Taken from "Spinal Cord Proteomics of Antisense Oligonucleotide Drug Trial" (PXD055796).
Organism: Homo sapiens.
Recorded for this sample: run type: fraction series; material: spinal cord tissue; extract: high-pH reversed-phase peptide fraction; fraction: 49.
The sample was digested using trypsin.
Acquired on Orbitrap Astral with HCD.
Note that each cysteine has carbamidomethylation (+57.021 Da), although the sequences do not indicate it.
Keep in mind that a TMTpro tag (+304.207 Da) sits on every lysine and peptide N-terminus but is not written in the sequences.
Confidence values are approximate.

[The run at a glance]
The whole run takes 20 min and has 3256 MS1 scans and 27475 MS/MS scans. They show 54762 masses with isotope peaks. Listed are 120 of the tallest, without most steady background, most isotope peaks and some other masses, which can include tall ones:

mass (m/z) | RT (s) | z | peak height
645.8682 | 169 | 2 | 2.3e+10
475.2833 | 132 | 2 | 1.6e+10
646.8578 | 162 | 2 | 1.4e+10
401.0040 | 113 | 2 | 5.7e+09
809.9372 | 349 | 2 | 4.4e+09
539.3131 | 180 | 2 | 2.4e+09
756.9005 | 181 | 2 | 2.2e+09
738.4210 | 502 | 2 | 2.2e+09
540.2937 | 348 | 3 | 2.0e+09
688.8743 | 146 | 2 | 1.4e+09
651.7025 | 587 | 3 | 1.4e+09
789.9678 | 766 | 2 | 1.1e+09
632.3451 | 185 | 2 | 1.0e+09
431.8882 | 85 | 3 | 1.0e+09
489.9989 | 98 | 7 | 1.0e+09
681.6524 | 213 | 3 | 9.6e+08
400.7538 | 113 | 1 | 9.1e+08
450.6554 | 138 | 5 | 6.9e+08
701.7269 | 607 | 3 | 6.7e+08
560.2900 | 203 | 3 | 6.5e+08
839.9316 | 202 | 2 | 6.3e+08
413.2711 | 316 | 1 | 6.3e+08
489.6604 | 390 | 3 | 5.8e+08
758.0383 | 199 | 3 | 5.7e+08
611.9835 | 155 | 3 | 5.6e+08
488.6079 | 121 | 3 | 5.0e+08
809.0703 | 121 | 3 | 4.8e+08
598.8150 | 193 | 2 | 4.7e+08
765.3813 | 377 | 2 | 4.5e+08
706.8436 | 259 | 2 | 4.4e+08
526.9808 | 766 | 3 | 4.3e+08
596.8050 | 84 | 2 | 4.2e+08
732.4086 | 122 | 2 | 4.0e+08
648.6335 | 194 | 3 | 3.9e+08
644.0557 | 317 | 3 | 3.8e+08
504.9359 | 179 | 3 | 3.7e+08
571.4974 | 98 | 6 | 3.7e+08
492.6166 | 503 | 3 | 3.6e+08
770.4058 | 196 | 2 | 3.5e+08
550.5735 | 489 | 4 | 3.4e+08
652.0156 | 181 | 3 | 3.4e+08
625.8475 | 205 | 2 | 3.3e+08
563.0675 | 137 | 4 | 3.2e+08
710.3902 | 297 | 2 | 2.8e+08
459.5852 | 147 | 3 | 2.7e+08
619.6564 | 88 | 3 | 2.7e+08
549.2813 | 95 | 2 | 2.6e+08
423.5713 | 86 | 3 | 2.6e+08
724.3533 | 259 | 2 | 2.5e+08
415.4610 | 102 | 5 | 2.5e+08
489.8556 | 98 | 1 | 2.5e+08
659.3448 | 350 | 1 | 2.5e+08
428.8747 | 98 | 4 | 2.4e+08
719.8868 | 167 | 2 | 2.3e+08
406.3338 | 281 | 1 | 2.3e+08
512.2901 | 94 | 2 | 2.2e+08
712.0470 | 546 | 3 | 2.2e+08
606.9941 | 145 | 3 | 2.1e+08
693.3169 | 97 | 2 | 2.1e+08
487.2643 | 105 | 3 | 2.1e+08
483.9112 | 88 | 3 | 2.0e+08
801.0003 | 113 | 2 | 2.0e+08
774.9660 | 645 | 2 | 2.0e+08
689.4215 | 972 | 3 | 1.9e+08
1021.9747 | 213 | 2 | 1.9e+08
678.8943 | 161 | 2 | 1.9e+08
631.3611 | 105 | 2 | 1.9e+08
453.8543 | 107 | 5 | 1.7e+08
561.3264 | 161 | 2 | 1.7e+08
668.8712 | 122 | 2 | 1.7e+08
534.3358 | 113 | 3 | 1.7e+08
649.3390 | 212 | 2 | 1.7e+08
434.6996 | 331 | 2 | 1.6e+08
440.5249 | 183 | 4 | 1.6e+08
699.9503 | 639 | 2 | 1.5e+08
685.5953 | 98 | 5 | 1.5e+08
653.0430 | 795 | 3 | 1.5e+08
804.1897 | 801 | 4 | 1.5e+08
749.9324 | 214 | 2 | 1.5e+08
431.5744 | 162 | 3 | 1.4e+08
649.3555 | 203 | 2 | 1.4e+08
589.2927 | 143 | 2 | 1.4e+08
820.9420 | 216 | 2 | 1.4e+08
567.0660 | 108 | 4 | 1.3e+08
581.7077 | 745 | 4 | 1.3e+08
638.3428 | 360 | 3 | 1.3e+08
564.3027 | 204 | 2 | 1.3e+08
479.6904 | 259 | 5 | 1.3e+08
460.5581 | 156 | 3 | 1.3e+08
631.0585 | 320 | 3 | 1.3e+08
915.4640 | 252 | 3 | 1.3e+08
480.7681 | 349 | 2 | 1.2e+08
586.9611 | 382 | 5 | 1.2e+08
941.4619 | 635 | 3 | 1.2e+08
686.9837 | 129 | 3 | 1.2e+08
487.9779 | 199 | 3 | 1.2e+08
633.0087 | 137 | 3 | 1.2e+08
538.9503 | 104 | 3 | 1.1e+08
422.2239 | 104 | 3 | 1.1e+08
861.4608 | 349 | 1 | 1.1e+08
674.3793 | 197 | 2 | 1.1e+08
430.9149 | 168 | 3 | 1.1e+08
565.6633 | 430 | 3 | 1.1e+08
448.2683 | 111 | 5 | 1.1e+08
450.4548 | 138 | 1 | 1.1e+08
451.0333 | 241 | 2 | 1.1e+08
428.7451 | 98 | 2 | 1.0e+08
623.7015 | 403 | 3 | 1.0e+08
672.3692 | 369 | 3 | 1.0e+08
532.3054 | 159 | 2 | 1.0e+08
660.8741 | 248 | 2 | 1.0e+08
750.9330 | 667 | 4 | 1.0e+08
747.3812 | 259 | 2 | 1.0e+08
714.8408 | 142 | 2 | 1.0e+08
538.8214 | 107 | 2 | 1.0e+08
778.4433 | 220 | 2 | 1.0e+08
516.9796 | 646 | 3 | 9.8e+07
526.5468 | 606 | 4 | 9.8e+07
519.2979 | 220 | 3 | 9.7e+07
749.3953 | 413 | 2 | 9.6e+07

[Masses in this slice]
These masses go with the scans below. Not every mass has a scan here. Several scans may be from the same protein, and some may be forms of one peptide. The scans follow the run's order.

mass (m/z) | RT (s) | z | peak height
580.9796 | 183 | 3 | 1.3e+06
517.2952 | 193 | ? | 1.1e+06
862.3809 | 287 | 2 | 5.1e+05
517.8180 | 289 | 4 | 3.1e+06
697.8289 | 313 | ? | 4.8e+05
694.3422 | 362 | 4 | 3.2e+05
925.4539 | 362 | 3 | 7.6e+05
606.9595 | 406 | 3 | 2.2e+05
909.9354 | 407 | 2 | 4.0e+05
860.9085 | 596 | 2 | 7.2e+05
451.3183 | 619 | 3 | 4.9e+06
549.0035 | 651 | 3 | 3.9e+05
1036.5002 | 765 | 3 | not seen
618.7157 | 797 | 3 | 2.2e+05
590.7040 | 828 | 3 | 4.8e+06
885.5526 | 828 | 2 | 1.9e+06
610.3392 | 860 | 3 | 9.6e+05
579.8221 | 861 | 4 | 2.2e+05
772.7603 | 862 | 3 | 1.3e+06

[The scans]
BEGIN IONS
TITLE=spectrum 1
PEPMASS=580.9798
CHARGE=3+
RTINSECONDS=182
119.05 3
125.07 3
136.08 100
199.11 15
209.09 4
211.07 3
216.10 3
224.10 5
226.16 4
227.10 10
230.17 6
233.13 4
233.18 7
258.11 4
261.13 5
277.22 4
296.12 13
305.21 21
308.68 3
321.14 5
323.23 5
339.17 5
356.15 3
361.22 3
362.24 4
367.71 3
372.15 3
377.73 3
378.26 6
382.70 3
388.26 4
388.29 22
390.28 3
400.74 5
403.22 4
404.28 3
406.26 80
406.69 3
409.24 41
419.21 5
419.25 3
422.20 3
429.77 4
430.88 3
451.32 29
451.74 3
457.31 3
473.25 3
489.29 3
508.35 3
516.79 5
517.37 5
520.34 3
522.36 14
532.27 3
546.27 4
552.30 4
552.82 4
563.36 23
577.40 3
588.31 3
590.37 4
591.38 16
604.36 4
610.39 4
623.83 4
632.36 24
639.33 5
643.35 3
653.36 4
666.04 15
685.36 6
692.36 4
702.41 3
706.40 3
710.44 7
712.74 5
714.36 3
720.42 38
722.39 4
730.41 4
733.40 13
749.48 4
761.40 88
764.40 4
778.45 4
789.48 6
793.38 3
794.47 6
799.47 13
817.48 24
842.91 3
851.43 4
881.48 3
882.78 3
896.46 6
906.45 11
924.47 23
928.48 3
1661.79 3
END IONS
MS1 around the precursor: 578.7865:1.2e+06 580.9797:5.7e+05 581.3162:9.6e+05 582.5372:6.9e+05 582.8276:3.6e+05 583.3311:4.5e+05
Fragment annotation: y1 +K 451.32, y1(2+) 226.16, y2 +A 522.36, y3 +S(-h2o) 591.38, y4 +E 720.42, y5 +P 817.48, y5(2+) 409.24, b1 +T 406.26, b3 +PE 632.36, b4 +E 761.40, b5 +Y 924.47, y4-18 702.41, y5-18 799.47, b5-18 906.45, a1 378.26, a3 604.36, a4 733.40, a5 896.46, internal-PE-28 199.11, internal-PE-18 209.09, internal-PE 227.10, internal-YP-28 233.13, internal-YP 261.13, internal-PES(-h2o) 296.12, internal-PEE 356.15, immonium Y 136.08, tag ion 305.21
Suggested sequence: TPEEYPES(-h2o)AK (very likely, 90%)

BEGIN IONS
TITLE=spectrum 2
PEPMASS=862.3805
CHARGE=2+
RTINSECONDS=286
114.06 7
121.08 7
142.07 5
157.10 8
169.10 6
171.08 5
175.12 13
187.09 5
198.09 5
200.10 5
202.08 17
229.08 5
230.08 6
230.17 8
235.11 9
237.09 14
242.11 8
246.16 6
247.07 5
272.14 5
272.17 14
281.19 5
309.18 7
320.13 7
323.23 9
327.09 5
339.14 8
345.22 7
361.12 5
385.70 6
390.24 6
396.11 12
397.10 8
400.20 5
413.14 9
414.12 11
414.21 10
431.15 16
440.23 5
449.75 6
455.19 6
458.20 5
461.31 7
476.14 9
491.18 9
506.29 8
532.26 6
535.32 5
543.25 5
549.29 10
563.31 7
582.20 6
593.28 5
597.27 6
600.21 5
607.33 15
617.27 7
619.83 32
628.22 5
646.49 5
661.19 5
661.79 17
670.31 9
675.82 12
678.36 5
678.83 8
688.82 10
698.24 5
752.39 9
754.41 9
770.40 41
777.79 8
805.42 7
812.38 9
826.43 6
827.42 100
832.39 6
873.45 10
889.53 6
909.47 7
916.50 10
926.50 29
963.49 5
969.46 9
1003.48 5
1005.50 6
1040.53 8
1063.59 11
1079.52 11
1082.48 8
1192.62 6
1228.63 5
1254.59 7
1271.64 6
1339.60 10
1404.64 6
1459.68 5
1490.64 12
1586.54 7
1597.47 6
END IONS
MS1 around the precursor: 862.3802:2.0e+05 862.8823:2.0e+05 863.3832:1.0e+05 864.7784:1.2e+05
Fragment annotation: y2 +MS 237.09, b2 +NS 506.29, b3 +T 607.33, b4 +Y 770.40, b5 +G 827.42, b6 +V 926.50, b7 +N 1040.53, b4-18 752.39, b6-17 909.47, b10-17 1339.60, internal-NDM 361.12, internal-NSND 431.15
Suggested sequence: NSTYGVNSNDMMS (near certain, 99%)

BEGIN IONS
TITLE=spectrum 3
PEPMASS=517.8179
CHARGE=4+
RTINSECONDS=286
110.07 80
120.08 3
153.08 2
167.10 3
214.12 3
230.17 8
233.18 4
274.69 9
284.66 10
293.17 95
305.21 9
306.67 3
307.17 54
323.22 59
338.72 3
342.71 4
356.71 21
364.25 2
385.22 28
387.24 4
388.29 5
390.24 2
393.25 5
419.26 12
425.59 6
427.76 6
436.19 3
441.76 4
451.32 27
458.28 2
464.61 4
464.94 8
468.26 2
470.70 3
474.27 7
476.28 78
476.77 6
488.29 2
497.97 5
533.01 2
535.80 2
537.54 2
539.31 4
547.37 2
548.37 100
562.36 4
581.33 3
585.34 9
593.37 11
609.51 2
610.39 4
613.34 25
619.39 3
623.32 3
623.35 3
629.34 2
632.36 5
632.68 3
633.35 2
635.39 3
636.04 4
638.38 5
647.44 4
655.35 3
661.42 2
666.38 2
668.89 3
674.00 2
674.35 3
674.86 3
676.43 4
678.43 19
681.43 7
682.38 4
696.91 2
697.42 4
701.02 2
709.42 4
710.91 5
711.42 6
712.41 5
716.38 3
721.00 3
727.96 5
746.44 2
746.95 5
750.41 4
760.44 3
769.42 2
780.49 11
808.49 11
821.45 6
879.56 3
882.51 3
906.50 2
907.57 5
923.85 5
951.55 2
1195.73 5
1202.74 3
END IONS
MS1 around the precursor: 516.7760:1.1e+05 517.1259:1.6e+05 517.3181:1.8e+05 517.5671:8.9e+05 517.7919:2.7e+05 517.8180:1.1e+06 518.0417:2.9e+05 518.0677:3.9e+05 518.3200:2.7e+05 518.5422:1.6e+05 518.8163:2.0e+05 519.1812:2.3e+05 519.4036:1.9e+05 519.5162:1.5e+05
Fragment annotation: nothing assigned
Suggested sequence: no reliable match

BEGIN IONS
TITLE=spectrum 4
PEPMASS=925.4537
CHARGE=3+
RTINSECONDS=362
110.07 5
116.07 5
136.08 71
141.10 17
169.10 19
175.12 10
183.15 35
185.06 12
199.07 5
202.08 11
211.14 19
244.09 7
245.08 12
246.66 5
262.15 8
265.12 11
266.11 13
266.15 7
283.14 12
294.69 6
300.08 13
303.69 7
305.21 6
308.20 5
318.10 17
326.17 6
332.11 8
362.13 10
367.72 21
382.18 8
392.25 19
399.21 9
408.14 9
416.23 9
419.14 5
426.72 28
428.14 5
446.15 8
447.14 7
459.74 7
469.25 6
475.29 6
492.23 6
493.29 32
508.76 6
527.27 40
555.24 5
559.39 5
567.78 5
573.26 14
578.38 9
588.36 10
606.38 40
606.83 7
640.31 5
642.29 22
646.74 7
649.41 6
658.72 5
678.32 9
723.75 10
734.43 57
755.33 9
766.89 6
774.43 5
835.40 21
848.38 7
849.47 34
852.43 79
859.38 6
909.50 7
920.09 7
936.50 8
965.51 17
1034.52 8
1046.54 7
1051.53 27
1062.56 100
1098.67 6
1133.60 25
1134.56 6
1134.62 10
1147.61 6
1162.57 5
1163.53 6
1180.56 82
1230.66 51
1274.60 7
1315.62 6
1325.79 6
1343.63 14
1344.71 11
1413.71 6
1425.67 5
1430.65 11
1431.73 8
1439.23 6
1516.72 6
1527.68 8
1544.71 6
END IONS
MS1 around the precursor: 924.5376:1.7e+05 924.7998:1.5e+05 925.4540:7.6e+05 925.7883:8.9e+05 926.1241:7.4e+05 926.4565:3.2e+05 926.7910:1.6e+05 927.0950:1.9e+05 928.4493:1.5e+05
Fragment annotation: y1 +R 175.12, y2 +S 262.15, y3 +H 399.21, y4 +Q 527.27, y5 +D 642.29, y7 +PL 852.43, y7(2+) 426.72, y8 +L 965.51, y9 +P 1062.56, y10 +A 1133.60, y11 +P 1230.66, y12 +N 1344.71, y13 +S 1431.73, b1 +S 392.25, b2 +T 493.29, b3 +L 606.38, b4 +Q 734.43, b5 +D 849.47, b6 +S 936.50, b7 +D 1051.53, b8 +E 1180.56, b9 +Y 1343.63, b10 +S 1430.65, b11 +N 1544.71, y3-17 382.18, y7-17 835.40, y11-18(2+) 606.83, y13-18 1413.71, b2-18 475.29, b3-18 588.36, b8-17 1163.53, b11-17 1527.68, a3 578.38, a9 1315.62, internal-PA-28 141.10, internal-PA 169.10, internal-PL-28 183.15, internal-SN 202.08, internal-PL 211.14, internal-QD 244.09, internal-DE 245.08, internal-PAP 266.15, internal-NPA 283.14, internal-PLP 308.20, internal-SDE 332.11, internal-DEY 408.14, internal-QDSD 446.15, internal-DSDE 447.14, internal-PLDQHS 678.32, immonium H 110.07, immonium Y 136.08, tag ion 305.21
Suggested sequence: STLQDSDEYSNPAPLPLDQHSR (near certain, 99%)

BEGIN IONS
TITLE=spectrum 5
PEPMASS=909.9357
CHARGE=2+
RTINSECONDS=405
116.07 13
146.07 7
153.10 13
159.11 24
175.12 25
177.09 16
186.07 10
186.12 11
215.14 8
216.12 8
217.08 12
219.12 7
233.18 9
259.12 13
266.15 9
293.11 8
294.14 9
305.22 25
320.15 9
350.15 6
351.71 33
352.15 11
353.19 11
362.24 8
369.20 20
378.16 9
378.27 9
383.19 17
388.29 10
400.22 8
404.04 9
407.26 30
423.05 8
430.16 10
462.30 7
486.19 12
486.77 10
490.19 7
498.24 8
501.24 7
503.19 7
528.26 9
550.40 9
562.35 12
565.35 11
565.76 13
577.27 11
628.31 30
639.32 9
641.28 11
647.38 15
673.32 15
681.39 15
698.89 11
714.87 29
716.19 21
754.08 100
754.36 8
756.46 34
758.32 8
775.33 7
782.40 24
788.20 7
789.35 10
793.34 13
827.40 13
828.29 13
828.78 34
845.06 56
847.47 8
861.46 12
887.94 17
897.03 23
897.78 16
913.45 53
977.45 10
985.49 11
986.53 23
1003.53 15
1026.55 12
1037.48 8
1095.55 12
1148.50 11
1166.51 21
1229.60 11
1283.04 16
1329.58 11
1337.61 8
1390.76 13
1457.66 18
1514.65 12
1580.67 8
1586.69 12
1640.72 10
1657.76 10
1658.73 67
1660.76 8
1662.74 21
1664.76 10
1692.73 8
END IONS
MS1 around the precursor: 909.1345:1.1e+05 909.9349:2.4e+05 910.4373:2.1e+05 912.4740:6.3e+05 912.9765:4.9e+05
Fragment annotation: y1 +R 175.12, y4 +CLE 577.27, y6 +SE 793.34, y8 +ML 1037.48, y9 +E 1166.51, y10 +Y 1329.58, y11 +Q 1457.66, b1 +G 362.24, b4 +QYE 782.40, b5 +M 913.45, y3-17 400.22, y6-18 775.33, y9-18 1148.50, b7-18 1095.55, a2 462.30, tag ion 305.22
Suggested sequence: GQYEMLSECLER (near certain, 99%)

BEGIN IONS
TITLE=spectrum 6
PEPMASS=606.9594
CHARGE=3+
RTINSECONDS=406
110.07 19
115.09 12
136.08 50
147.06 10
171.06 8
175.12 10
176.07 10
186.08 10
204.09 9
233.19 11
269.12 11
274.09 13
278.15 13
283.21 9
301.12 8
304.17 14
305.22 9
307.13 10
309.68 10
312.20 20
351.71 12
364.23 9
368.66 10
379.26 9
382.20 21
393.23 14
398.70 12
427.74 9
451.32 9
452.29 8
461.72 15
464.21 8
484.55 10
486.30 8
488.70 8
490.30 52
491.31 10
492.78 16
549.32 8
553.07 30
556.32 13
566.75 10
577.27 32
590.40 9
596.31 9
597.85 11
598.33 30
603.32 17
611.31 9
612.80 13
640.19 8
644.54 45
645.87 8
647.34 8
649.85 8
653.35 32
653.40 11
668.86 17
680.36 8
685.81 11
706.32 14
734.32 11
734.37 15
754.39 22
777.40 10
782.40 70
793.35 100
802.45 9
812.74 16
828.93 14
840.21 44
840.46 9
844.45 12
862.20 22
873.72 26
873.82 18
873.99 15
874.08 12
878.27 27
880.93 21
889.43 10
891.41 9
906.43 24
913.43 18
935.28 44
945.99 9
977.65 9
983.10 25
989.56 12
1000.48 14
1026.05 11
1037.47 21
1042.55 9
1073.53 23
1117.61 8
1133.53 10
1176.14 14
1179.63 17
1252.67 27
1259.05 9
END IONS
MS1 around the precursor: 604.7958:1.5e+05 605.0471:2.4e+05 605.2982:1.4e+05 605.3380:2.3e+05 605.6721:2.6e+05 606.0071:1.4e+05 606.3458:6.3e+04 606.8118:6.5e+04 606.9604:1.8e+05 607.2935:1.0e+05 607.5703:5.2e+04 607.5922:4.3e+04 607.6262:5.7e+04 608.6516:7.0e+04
The same neutral mass as scan 5, at another charge and at about the same time. The peaks in common include that scan's b4, b5, y1, y4, y6 and y8.
Fragment annotation: y1 +R 175.12, y2 +E 304.17, y4 +CL 577.27, y5 +E 706.32, y6 +S 793.35, y7 +L 906.43, y8 +M 1037.47, b2 +GQ 490.30, b3 +Y 653.35, b4 +E 782.40, b5 +M 913.43, immonium Y 136.08
Suggested sequence: GQYEMLSECLER (near certain, 99%)

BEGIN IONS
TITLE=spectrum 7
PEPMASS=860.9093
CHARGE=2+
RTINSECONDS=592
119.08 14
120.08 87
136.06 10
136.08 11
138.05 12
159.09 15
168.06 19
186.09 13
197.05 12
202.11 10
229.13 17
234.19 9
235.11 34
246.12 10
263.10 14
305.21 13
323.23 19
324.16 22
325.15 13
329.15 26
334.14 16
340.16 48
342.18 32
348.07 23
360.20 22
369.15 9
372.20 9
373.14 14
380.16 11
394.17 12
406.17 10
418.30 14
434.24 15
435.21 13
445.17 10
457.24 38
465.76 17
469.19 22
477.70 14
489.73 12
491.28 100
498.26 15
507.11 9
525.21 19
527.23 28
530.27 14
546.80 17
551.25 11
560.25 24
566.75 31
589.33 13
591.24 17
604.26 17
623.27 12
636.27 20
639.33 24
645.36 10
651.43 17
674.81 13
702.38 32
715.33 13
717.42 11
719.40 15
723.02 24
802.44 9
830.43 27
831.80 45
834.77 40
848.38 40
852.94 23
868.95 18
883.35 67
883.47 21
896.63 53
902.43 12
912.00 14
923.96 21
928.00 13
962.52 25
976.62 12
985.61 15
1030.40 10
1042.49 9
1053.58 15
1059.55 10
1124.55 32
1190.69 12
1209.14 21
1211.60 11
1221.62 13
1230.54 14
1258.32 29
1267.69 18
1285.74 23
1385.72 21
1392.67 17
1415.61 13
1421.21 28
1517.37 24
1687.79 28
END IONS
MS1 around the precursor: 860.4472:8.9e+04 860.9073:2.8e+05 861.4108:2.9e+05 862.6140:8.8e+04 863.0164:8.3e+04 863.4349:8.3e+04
Fragment annotation: y2 +FY 329.15, y4 +FD 591.24, y11 1230.54, b2 +GE 491.28, b4 +PG 645.36, b5 +G 702.38, b6 +Q 830.43, b8 +TQ 1059.55, b11 +AFD 1392.67, a6 802.44, immonium F 120.08, immonium Y 136.08, tag ion 305.21
Suggested sequence: GEPGGQTQAFDFY (near certain, 99%)

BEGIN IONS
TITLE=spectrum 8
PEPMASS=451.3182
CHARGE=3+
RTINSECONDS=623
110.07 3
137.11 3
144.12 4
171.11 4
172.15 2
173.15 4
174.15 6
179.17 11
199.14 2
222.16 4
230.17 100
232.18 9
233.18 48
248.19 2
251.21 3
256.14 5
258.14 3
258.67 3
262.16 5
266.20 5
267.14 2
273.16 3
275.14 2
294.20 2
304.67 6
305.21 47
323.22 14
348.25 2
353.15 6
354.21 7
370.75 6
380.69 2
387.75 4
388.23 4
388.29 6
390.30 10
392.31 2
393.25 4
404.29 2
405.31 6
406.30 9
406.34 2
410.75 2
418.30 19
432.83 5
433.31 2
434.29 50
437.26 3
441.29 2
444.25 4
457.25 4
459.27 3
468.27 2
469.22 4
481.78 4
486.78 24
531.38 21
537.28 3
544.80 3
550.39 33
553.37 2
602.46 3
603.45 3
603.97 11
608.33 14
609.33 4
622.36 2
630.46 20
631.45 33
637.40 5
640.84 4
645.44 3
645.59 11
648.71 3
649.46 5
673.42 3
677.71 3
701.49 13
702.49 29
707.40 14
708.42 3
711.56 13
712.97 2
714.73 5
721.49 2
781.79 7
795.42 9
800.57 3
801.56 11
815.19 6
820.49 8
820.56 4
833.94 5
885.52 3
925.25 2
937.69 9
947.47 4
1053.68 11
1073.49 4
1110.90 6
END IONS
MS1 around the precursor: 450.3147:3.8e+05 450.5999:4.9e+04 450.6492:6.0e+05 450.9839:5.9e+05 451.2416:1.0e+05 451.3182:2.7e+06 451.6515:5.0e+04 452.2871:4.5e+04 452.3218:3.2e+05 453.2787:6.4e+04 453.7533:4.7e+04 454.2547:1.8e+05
Fragment annotation: y2 +VK 550.39, y3 +V 649.46, b1 +I 418.30, b2 +L 531.38, b3 +V 630.46, b4 +A 701.49, b5 +V 800.57, y1-17 434.29, y3-18 631.45, y4-18 702.49, a1 390.30, a3 602.46, tag ion 305.21
Suggested sequence: ILVAVVK via the M+2 peak (very likely, 95%)

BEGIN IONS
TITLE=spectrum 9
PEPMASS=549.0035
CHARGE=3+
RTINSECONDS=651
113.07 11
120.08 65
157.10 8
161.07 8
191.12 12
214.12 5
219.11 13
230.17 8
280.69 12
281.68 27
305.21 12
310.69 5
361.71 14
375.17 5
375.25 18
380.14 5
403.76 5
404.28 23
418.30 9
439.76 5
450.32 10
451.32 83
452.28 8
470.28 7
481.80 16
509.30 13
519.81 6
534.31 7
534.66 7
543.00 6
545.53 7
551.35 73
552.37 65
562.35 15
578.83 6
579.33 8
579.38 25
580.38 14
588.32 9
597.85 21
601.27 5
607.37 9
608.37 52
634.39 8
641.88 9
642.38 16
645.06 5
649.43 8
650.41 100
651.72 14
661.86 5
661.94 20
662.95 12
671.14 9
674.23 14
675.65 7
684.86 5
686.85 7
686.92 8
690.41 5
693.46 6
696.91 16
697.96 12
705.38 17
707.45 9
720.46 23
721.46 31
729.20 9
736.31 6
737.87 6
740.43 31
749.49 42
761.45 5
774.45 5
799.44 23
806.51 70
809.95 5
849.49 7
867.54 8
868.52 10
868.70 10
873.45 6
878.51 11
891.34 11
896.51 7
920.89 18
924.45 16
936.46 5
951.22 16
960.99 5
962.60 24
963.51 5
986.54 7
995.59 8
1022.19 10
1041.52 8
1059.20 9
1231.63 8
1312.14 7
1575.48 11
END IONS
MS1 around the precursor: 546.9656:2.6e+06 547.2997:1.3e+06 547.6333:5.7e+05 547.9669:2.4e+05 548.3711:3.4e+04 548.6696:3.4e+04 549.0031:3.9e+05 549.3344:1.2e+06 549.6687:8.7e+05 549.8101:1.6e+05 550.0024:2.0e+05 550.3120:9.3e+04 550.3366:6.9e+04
Fragment annotation: y1 +K 451.32, y2 +T 552.37, y4 +GM 740.43, y6 +GV 896.51, y7 +V 995.59, b1 +V 404.28, b2 +F 551.35, b3 +V 650.41, b4 +V 749.49, b5 +G 806.51, b7 +VG 962.60, y4-18(2+) 361.71, y6-18 878.51, y6-18(2+) 439.76, precursor-18(3+) 543.00, internal-VG 157.10, immonium F 120.08, tag ion 305.21
Suggested sequence: VFVVGVGMTK (near certain, 99%)

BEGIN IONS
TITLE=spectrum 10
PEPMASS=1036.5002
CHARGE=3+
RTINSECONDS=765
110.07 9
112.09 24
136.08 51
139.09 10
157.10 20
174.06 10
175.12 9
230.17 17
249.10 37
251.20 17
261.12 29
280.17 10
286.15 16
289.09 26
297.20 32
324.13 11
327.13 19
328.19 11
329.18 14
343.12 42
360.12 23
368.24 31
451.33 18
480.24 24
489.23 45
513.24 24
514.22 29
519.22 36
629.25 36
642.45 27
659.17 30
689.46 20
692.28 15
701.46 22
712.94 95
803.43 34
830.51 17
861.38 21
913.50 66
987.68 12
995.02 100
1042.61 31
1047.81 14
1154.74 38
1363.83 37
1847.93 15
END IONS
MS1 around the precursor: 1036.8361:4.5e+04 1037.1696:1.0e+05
Fragment annotation: nothing assigned
Suggested sequence: unidentified

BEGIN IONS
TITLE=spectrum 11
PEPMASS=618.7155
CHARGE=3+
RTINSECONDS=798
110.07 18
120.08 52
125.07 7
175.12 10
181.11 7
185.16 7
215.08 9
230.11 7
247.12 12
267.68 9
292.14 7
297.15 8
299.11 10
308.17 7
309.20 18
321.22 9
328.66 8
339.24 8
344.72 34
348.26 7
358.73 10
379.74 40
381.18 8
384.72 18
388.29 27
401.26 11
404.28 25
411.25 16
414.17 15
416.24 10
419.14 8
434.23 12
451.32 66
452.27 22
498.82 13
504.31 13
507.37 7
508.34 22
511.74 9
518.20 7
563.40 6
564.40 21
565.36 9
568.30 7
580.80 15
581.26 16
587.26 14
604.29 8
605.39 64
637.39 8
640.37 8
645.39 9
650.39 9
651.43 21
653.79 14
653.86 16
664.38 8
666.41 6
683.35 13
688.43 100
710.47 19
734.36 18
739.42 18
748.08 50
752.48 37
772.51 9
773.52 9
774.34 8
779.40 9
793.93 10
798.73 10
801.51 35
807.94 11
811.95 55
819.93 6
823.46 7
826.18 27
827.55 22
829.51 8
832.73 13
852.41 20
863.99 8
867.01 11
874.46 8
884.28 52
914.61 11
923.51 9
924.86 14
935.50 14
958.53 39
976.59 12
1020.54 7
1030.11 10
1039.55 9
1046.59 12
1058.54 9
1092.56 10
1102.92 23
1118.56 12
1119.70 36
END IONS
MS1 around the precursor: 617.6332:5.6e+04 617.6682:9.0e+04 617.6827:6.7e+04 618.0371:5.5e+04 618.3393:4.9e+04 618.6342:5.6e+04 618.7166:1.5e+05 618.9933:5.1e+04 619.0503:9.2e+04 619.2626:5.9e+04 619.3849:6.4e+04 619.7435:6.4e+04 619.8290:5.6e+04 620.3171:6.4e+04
Fragment annotation: y1 +K 451.32, y2 +L 564.40, y3 +S 651.43, y4 +T 752.48, b2 +AQ 504.31, b4 +LA 688.43, b5 +I 801.51, y6-17 923.51, a5 773.52
Suggested sequence: AQLAILGMTSLK (near certain, 99%)

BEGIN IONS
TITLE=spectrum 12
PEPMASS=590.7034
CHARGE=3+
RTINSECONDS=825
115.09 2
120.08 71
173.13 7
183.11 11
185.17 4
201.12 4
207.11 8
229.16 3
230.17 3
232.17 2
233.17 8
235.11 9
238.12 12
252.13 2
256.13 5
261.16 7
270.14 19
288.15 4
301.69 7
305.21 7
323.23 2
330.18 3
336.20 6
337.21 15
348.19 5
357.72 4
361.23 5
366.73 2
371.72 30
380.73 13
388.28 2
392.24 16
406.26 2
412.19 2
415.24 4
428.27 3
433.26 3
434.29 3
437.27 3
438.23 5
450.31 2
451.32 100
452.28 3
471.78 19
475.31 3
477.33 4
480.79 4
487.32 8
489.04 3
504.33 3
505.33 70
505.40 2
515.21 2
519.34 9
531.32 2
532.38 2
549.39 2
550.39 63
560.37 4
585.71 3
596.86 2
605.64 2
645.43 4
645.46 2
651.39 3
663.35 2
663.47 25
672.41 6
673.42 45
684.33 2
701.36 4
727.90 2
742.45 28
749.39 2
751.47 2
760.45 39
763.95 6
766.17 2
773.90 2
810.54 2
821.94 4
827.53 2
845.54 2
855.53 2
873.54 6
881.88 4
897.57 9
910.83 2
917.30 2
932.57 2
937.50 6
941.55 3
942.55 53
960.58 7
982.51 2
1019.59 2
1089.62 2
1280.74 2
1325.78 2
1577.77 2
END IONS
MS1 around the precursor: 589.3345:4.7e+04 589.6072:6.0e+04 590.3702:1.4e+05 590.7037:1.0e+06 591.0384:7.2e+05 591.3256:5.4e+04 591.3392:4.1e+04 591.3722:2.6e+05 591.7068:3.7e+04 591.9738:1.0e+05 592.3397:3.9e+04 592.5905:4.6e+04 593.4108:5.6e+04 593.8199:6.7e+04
Fragment annotation: y1 +K 451.32, y2 +V 550.39, y3 +L 663.47, y4 +F 810.54, y5 +S 897.57, b1 +S 392.24, b2 +L 505.33, b4 +PA 673.42, b5 +S 760.45, b6 +L 873.54, b7 +S 960.58, y1-17 434.29, y3-18 645.46, b2-18 487.32, b5-18 742.45, b6-18 855.53, b7-18 942.55, b8-18 1089.62, a2 477.33, a4 645.43, a6 845.54, a7 932.57, internal-SL-28 173.13, internal-SL-18 183.11, internal-SL 201.12, internal-SF-28 207.11, internal-SF 235.11, internal-PAS-18 238.12, internal-PAS 256.13, internal-FL 261.16, internal-SLS-18 270.14, internal-SLS 288.15, internal-LSF-18 330.18, internal-LSF 348.19, immonium F 120.08, tag ion 305.21
Suggested sequence: SLPASLSFLVK (near certain, 99%)

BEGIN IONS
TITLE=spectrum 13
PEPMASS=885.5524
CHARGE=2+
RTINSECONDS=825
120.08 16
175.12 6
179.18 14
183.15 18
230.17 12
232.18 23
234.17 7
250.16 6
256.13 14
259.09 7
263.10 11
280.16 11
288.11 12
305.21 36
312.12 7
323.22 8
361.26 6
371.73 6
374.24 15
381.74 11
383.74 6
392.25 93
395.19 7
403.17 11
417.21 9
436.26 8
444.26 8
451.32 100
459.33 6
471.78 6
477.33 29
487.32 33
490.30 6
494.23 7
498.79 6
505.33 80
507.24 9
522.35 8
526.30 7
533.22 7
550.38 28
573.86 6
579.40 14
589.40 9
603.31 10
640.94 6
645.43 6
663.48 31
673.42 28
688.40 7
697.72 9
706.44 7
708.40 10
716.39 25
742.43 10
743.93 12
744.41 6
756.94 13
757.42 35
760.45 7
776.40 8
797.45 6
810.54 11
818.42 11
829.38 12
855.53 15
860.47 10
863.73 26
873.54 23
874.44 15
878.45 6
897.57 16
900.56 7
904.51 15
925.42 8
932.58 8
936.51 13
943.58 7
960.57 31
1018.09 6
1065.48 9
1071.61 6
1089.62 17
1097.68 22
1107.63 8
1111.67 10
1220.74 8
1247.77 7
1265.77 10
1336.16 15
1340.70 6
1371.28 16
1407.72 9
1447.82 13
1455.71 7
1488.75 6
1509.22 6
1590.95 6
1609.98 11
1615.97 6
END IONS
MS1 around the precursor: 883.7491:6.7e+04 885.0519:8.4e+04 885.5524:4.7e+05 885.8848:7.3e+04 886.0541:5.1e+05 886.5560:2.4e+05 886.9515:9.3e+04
Same neutral mass as scan 12, in a different charge state and at about the same time. The peaks in common include that scan's b5, b6, b7, y1, y2, y3, y4 and y5.
Fragment annotation: y1 +K 451.32, y2 +V 550.38, y3 +L 663.48, y4 +F 810.54, y5 +S 897.57, y7 +SL 1097.68, y9 +PA 1265.77, b1 +S 392.25, b2 +L 505.33, b4 +PA 673.42, b5 +S 760.45, b6 +L 873.54, b7 +S 960.57, b8 +F 1107.63, b9 +L 1220.74, y9-18 1247.77, b2-18 487.32, b5-18 742.43, b6-18 855.53, b8-18 1089.62, a2 477.33, a4 645.43, a7 932.58, internal-PAS 256.13, immonium F 120.08, tag ion 305.21
Suggested sequence: SLPASLSFLVK (near certain, 99%)

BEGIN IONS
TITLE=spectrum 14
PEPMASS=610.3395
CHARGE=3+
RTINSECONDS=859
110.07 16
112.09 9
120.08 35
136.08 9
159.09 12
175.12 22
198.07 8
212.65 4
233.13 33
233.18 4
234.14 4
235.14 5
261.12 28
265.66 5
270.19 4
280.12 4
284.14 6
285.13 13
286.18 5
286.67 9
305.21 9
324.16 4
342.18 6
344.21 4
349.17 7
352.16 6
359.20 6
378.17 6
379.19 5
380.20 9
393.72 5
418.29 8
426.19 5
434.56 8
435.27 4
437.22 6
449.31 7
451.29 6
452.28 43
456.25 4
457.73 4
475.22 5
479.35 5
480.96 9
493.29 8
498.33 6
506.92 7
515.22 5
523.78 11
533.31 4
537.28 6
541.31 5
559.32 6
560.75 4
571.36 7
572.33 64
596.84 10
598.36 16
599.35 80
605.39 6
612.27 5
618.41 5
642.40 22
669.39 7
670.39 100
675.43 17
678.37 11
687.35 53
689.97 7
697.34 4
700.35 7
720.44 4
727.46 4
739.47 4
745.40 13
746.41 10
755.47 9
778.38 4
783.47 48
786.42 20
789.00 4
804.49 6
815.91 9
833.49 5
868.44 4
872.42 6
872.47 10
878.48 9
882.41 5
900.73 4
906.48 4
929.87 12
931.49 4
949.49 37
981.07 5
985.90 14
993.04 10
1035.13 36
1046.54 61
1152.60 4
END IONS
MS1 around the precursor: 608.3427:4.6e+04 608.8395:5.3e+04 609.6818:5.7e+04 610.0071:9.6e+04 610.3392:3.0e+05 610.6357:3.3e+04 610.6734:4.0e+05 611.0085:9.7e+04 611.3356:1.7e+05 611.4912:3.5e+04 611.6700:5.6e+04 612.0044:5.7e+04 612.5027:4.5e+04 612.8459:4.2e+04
Fragment annotation: y1 +R 175.12, y3 +FL 435.27, y4 +H 572.33, y4(2+) 286.67, y5 +D 687.35, y6 +V 786.42, y6(2+) 393.72, y7 +Y 949.49, y8 +P 1046.54, y8(2+) 523.78, b1 +F 452.28, b2 +F 599.35, b3 +A 670.39, b4 +L 783.47, y2-18 270.19, y7-18 931.49, a2 571.36, a3 642.40, a4 755.47, internal-PY-28 233.13, internal-PY 261.12, internal-HF 285.13, internal-VDH 352.16, internal-YVDH 515.22, internal-PYVDH 612.27, immonium H 110.07, immonium R-17 112.09, immonium F 120.08, immonium Y 136.08, tag ion 305.21
Suggested sequence: FFALPYVDHFLR (near certain, 99%)

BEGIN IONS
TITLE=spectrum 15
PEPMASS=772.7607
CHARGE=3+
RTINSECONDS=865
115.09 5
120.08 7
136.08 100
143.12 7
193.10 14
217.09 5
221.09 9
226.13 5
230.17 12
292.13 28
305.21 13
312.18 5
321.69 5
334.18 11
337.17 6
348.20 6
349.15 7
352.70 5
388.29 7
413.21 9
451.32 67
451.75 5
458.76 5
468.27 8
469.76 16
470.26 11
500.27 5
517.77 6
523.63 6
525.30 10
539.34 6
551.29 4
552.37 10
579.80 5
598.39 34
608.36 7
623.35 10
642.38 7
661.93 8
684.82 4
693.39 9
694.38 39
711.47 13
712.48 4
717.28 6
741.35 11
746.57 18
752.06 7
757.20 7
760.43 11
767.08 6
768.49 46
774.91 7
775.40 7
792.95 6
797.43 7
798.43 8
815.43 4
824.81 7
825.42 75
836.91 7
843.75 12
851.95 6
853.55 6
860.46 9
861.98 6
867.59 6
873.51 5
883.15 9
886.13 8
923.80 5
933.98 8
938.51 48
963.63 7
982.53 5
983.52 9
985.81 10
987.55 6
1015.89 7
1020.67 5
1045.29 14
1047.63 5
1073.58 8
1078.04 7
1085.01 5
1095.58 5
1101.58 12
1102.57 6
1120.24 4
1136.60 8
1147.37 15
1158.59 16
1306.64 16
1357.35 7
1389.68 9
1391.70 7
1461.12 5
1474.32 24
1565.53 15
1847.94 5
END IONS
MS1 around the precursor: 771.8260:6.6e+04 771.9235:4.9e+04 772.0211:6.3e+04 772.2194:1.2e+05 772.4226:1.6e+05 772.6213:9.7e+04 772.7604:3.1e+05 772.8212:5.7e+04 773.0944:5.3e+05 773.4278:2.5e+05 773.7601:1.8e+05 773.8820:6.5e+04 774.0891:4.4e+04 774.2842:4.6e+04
Fragment annotation: y1 +K 451.32, y2 +F 598.39, y3 +L 711.47, y4 +G 768.49, y8(2+) 608.36, b3 +FGN 623.35, b4 +A 694.38, b5 +M 825.42, b6 +L 938.51, b7 +Y 1101.58, b8 +G 1158.59, b14-18 1847.94, a5 797.43, a7 1073.58, precursor-17(3+) 767.08, internal-YG-28 193.10, internal-YG 221.09, internal-YQ 292.13, internal-LYG 334.18, internal-GYQ 349.15, immonium F 120.08, immonium Y 136.08, tag ion 305.21
Suggested sequence: FGNAMLYGYQVGLFK (near certain, 99%)

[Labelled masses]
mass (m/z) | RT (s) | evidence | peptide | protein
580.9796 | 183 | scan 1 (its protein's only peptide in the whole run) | TPEEYPES(-h2o)AK | DDAH1 (rests on one peptide)
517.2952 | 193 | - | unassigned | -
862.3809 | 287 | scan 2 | NSTYGVNSNDMMS | XPO7
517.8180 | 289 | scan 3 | unassigned | -
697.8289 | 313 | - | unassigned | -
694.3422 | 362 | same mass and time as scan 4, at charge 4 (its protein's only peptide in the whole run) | STLQDSDEYSNPAPLPLDQHSR | LPXN (rests on one peptide)
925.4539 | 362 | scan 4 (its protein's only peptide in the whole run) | STLQDSDEYSNPAPLPLDQHSR | LPXN (rests on one peptide)
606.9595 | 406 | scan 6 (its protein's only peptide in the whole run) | GQYEMLSECLER | TTC7B (rests on one peptide)
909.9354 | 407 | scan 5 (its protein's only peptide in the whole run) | GQYEMLSECLER | TTC7B (rests on one peptide)
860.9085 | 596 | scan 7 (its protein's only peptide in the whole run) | GEPGGQTQAFDFY | PBLD (rests on one peptide)
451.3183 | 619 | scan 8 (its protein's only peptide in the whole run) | ILVAVVK via the M+2 peak | PSMD12 (rests on one peptide)
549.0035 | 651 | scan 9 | VFVVGVGMTK | SCP2
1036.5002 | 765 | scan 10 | unassigned | -
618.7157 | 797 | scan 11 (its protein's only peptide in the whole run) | AQLAILGMTSLK | LONRF2 (rests on one peptide)
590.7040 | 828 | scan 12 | SLPASLSFLVK | SCRIB
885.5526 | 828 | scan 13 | SLPASLSFLVK | SCRIB
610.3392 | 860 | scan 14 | FFALPYVDHFLR | MRPL47
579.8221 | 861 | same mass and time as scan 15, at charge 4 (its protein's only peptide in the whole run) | FGNAMLYGYQVGLFK | LACTB (rests on one peptide)
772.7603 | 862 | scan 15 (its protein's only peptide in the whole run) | FGNAMLYGYQVGLFK | LACTB (rests on one peptide)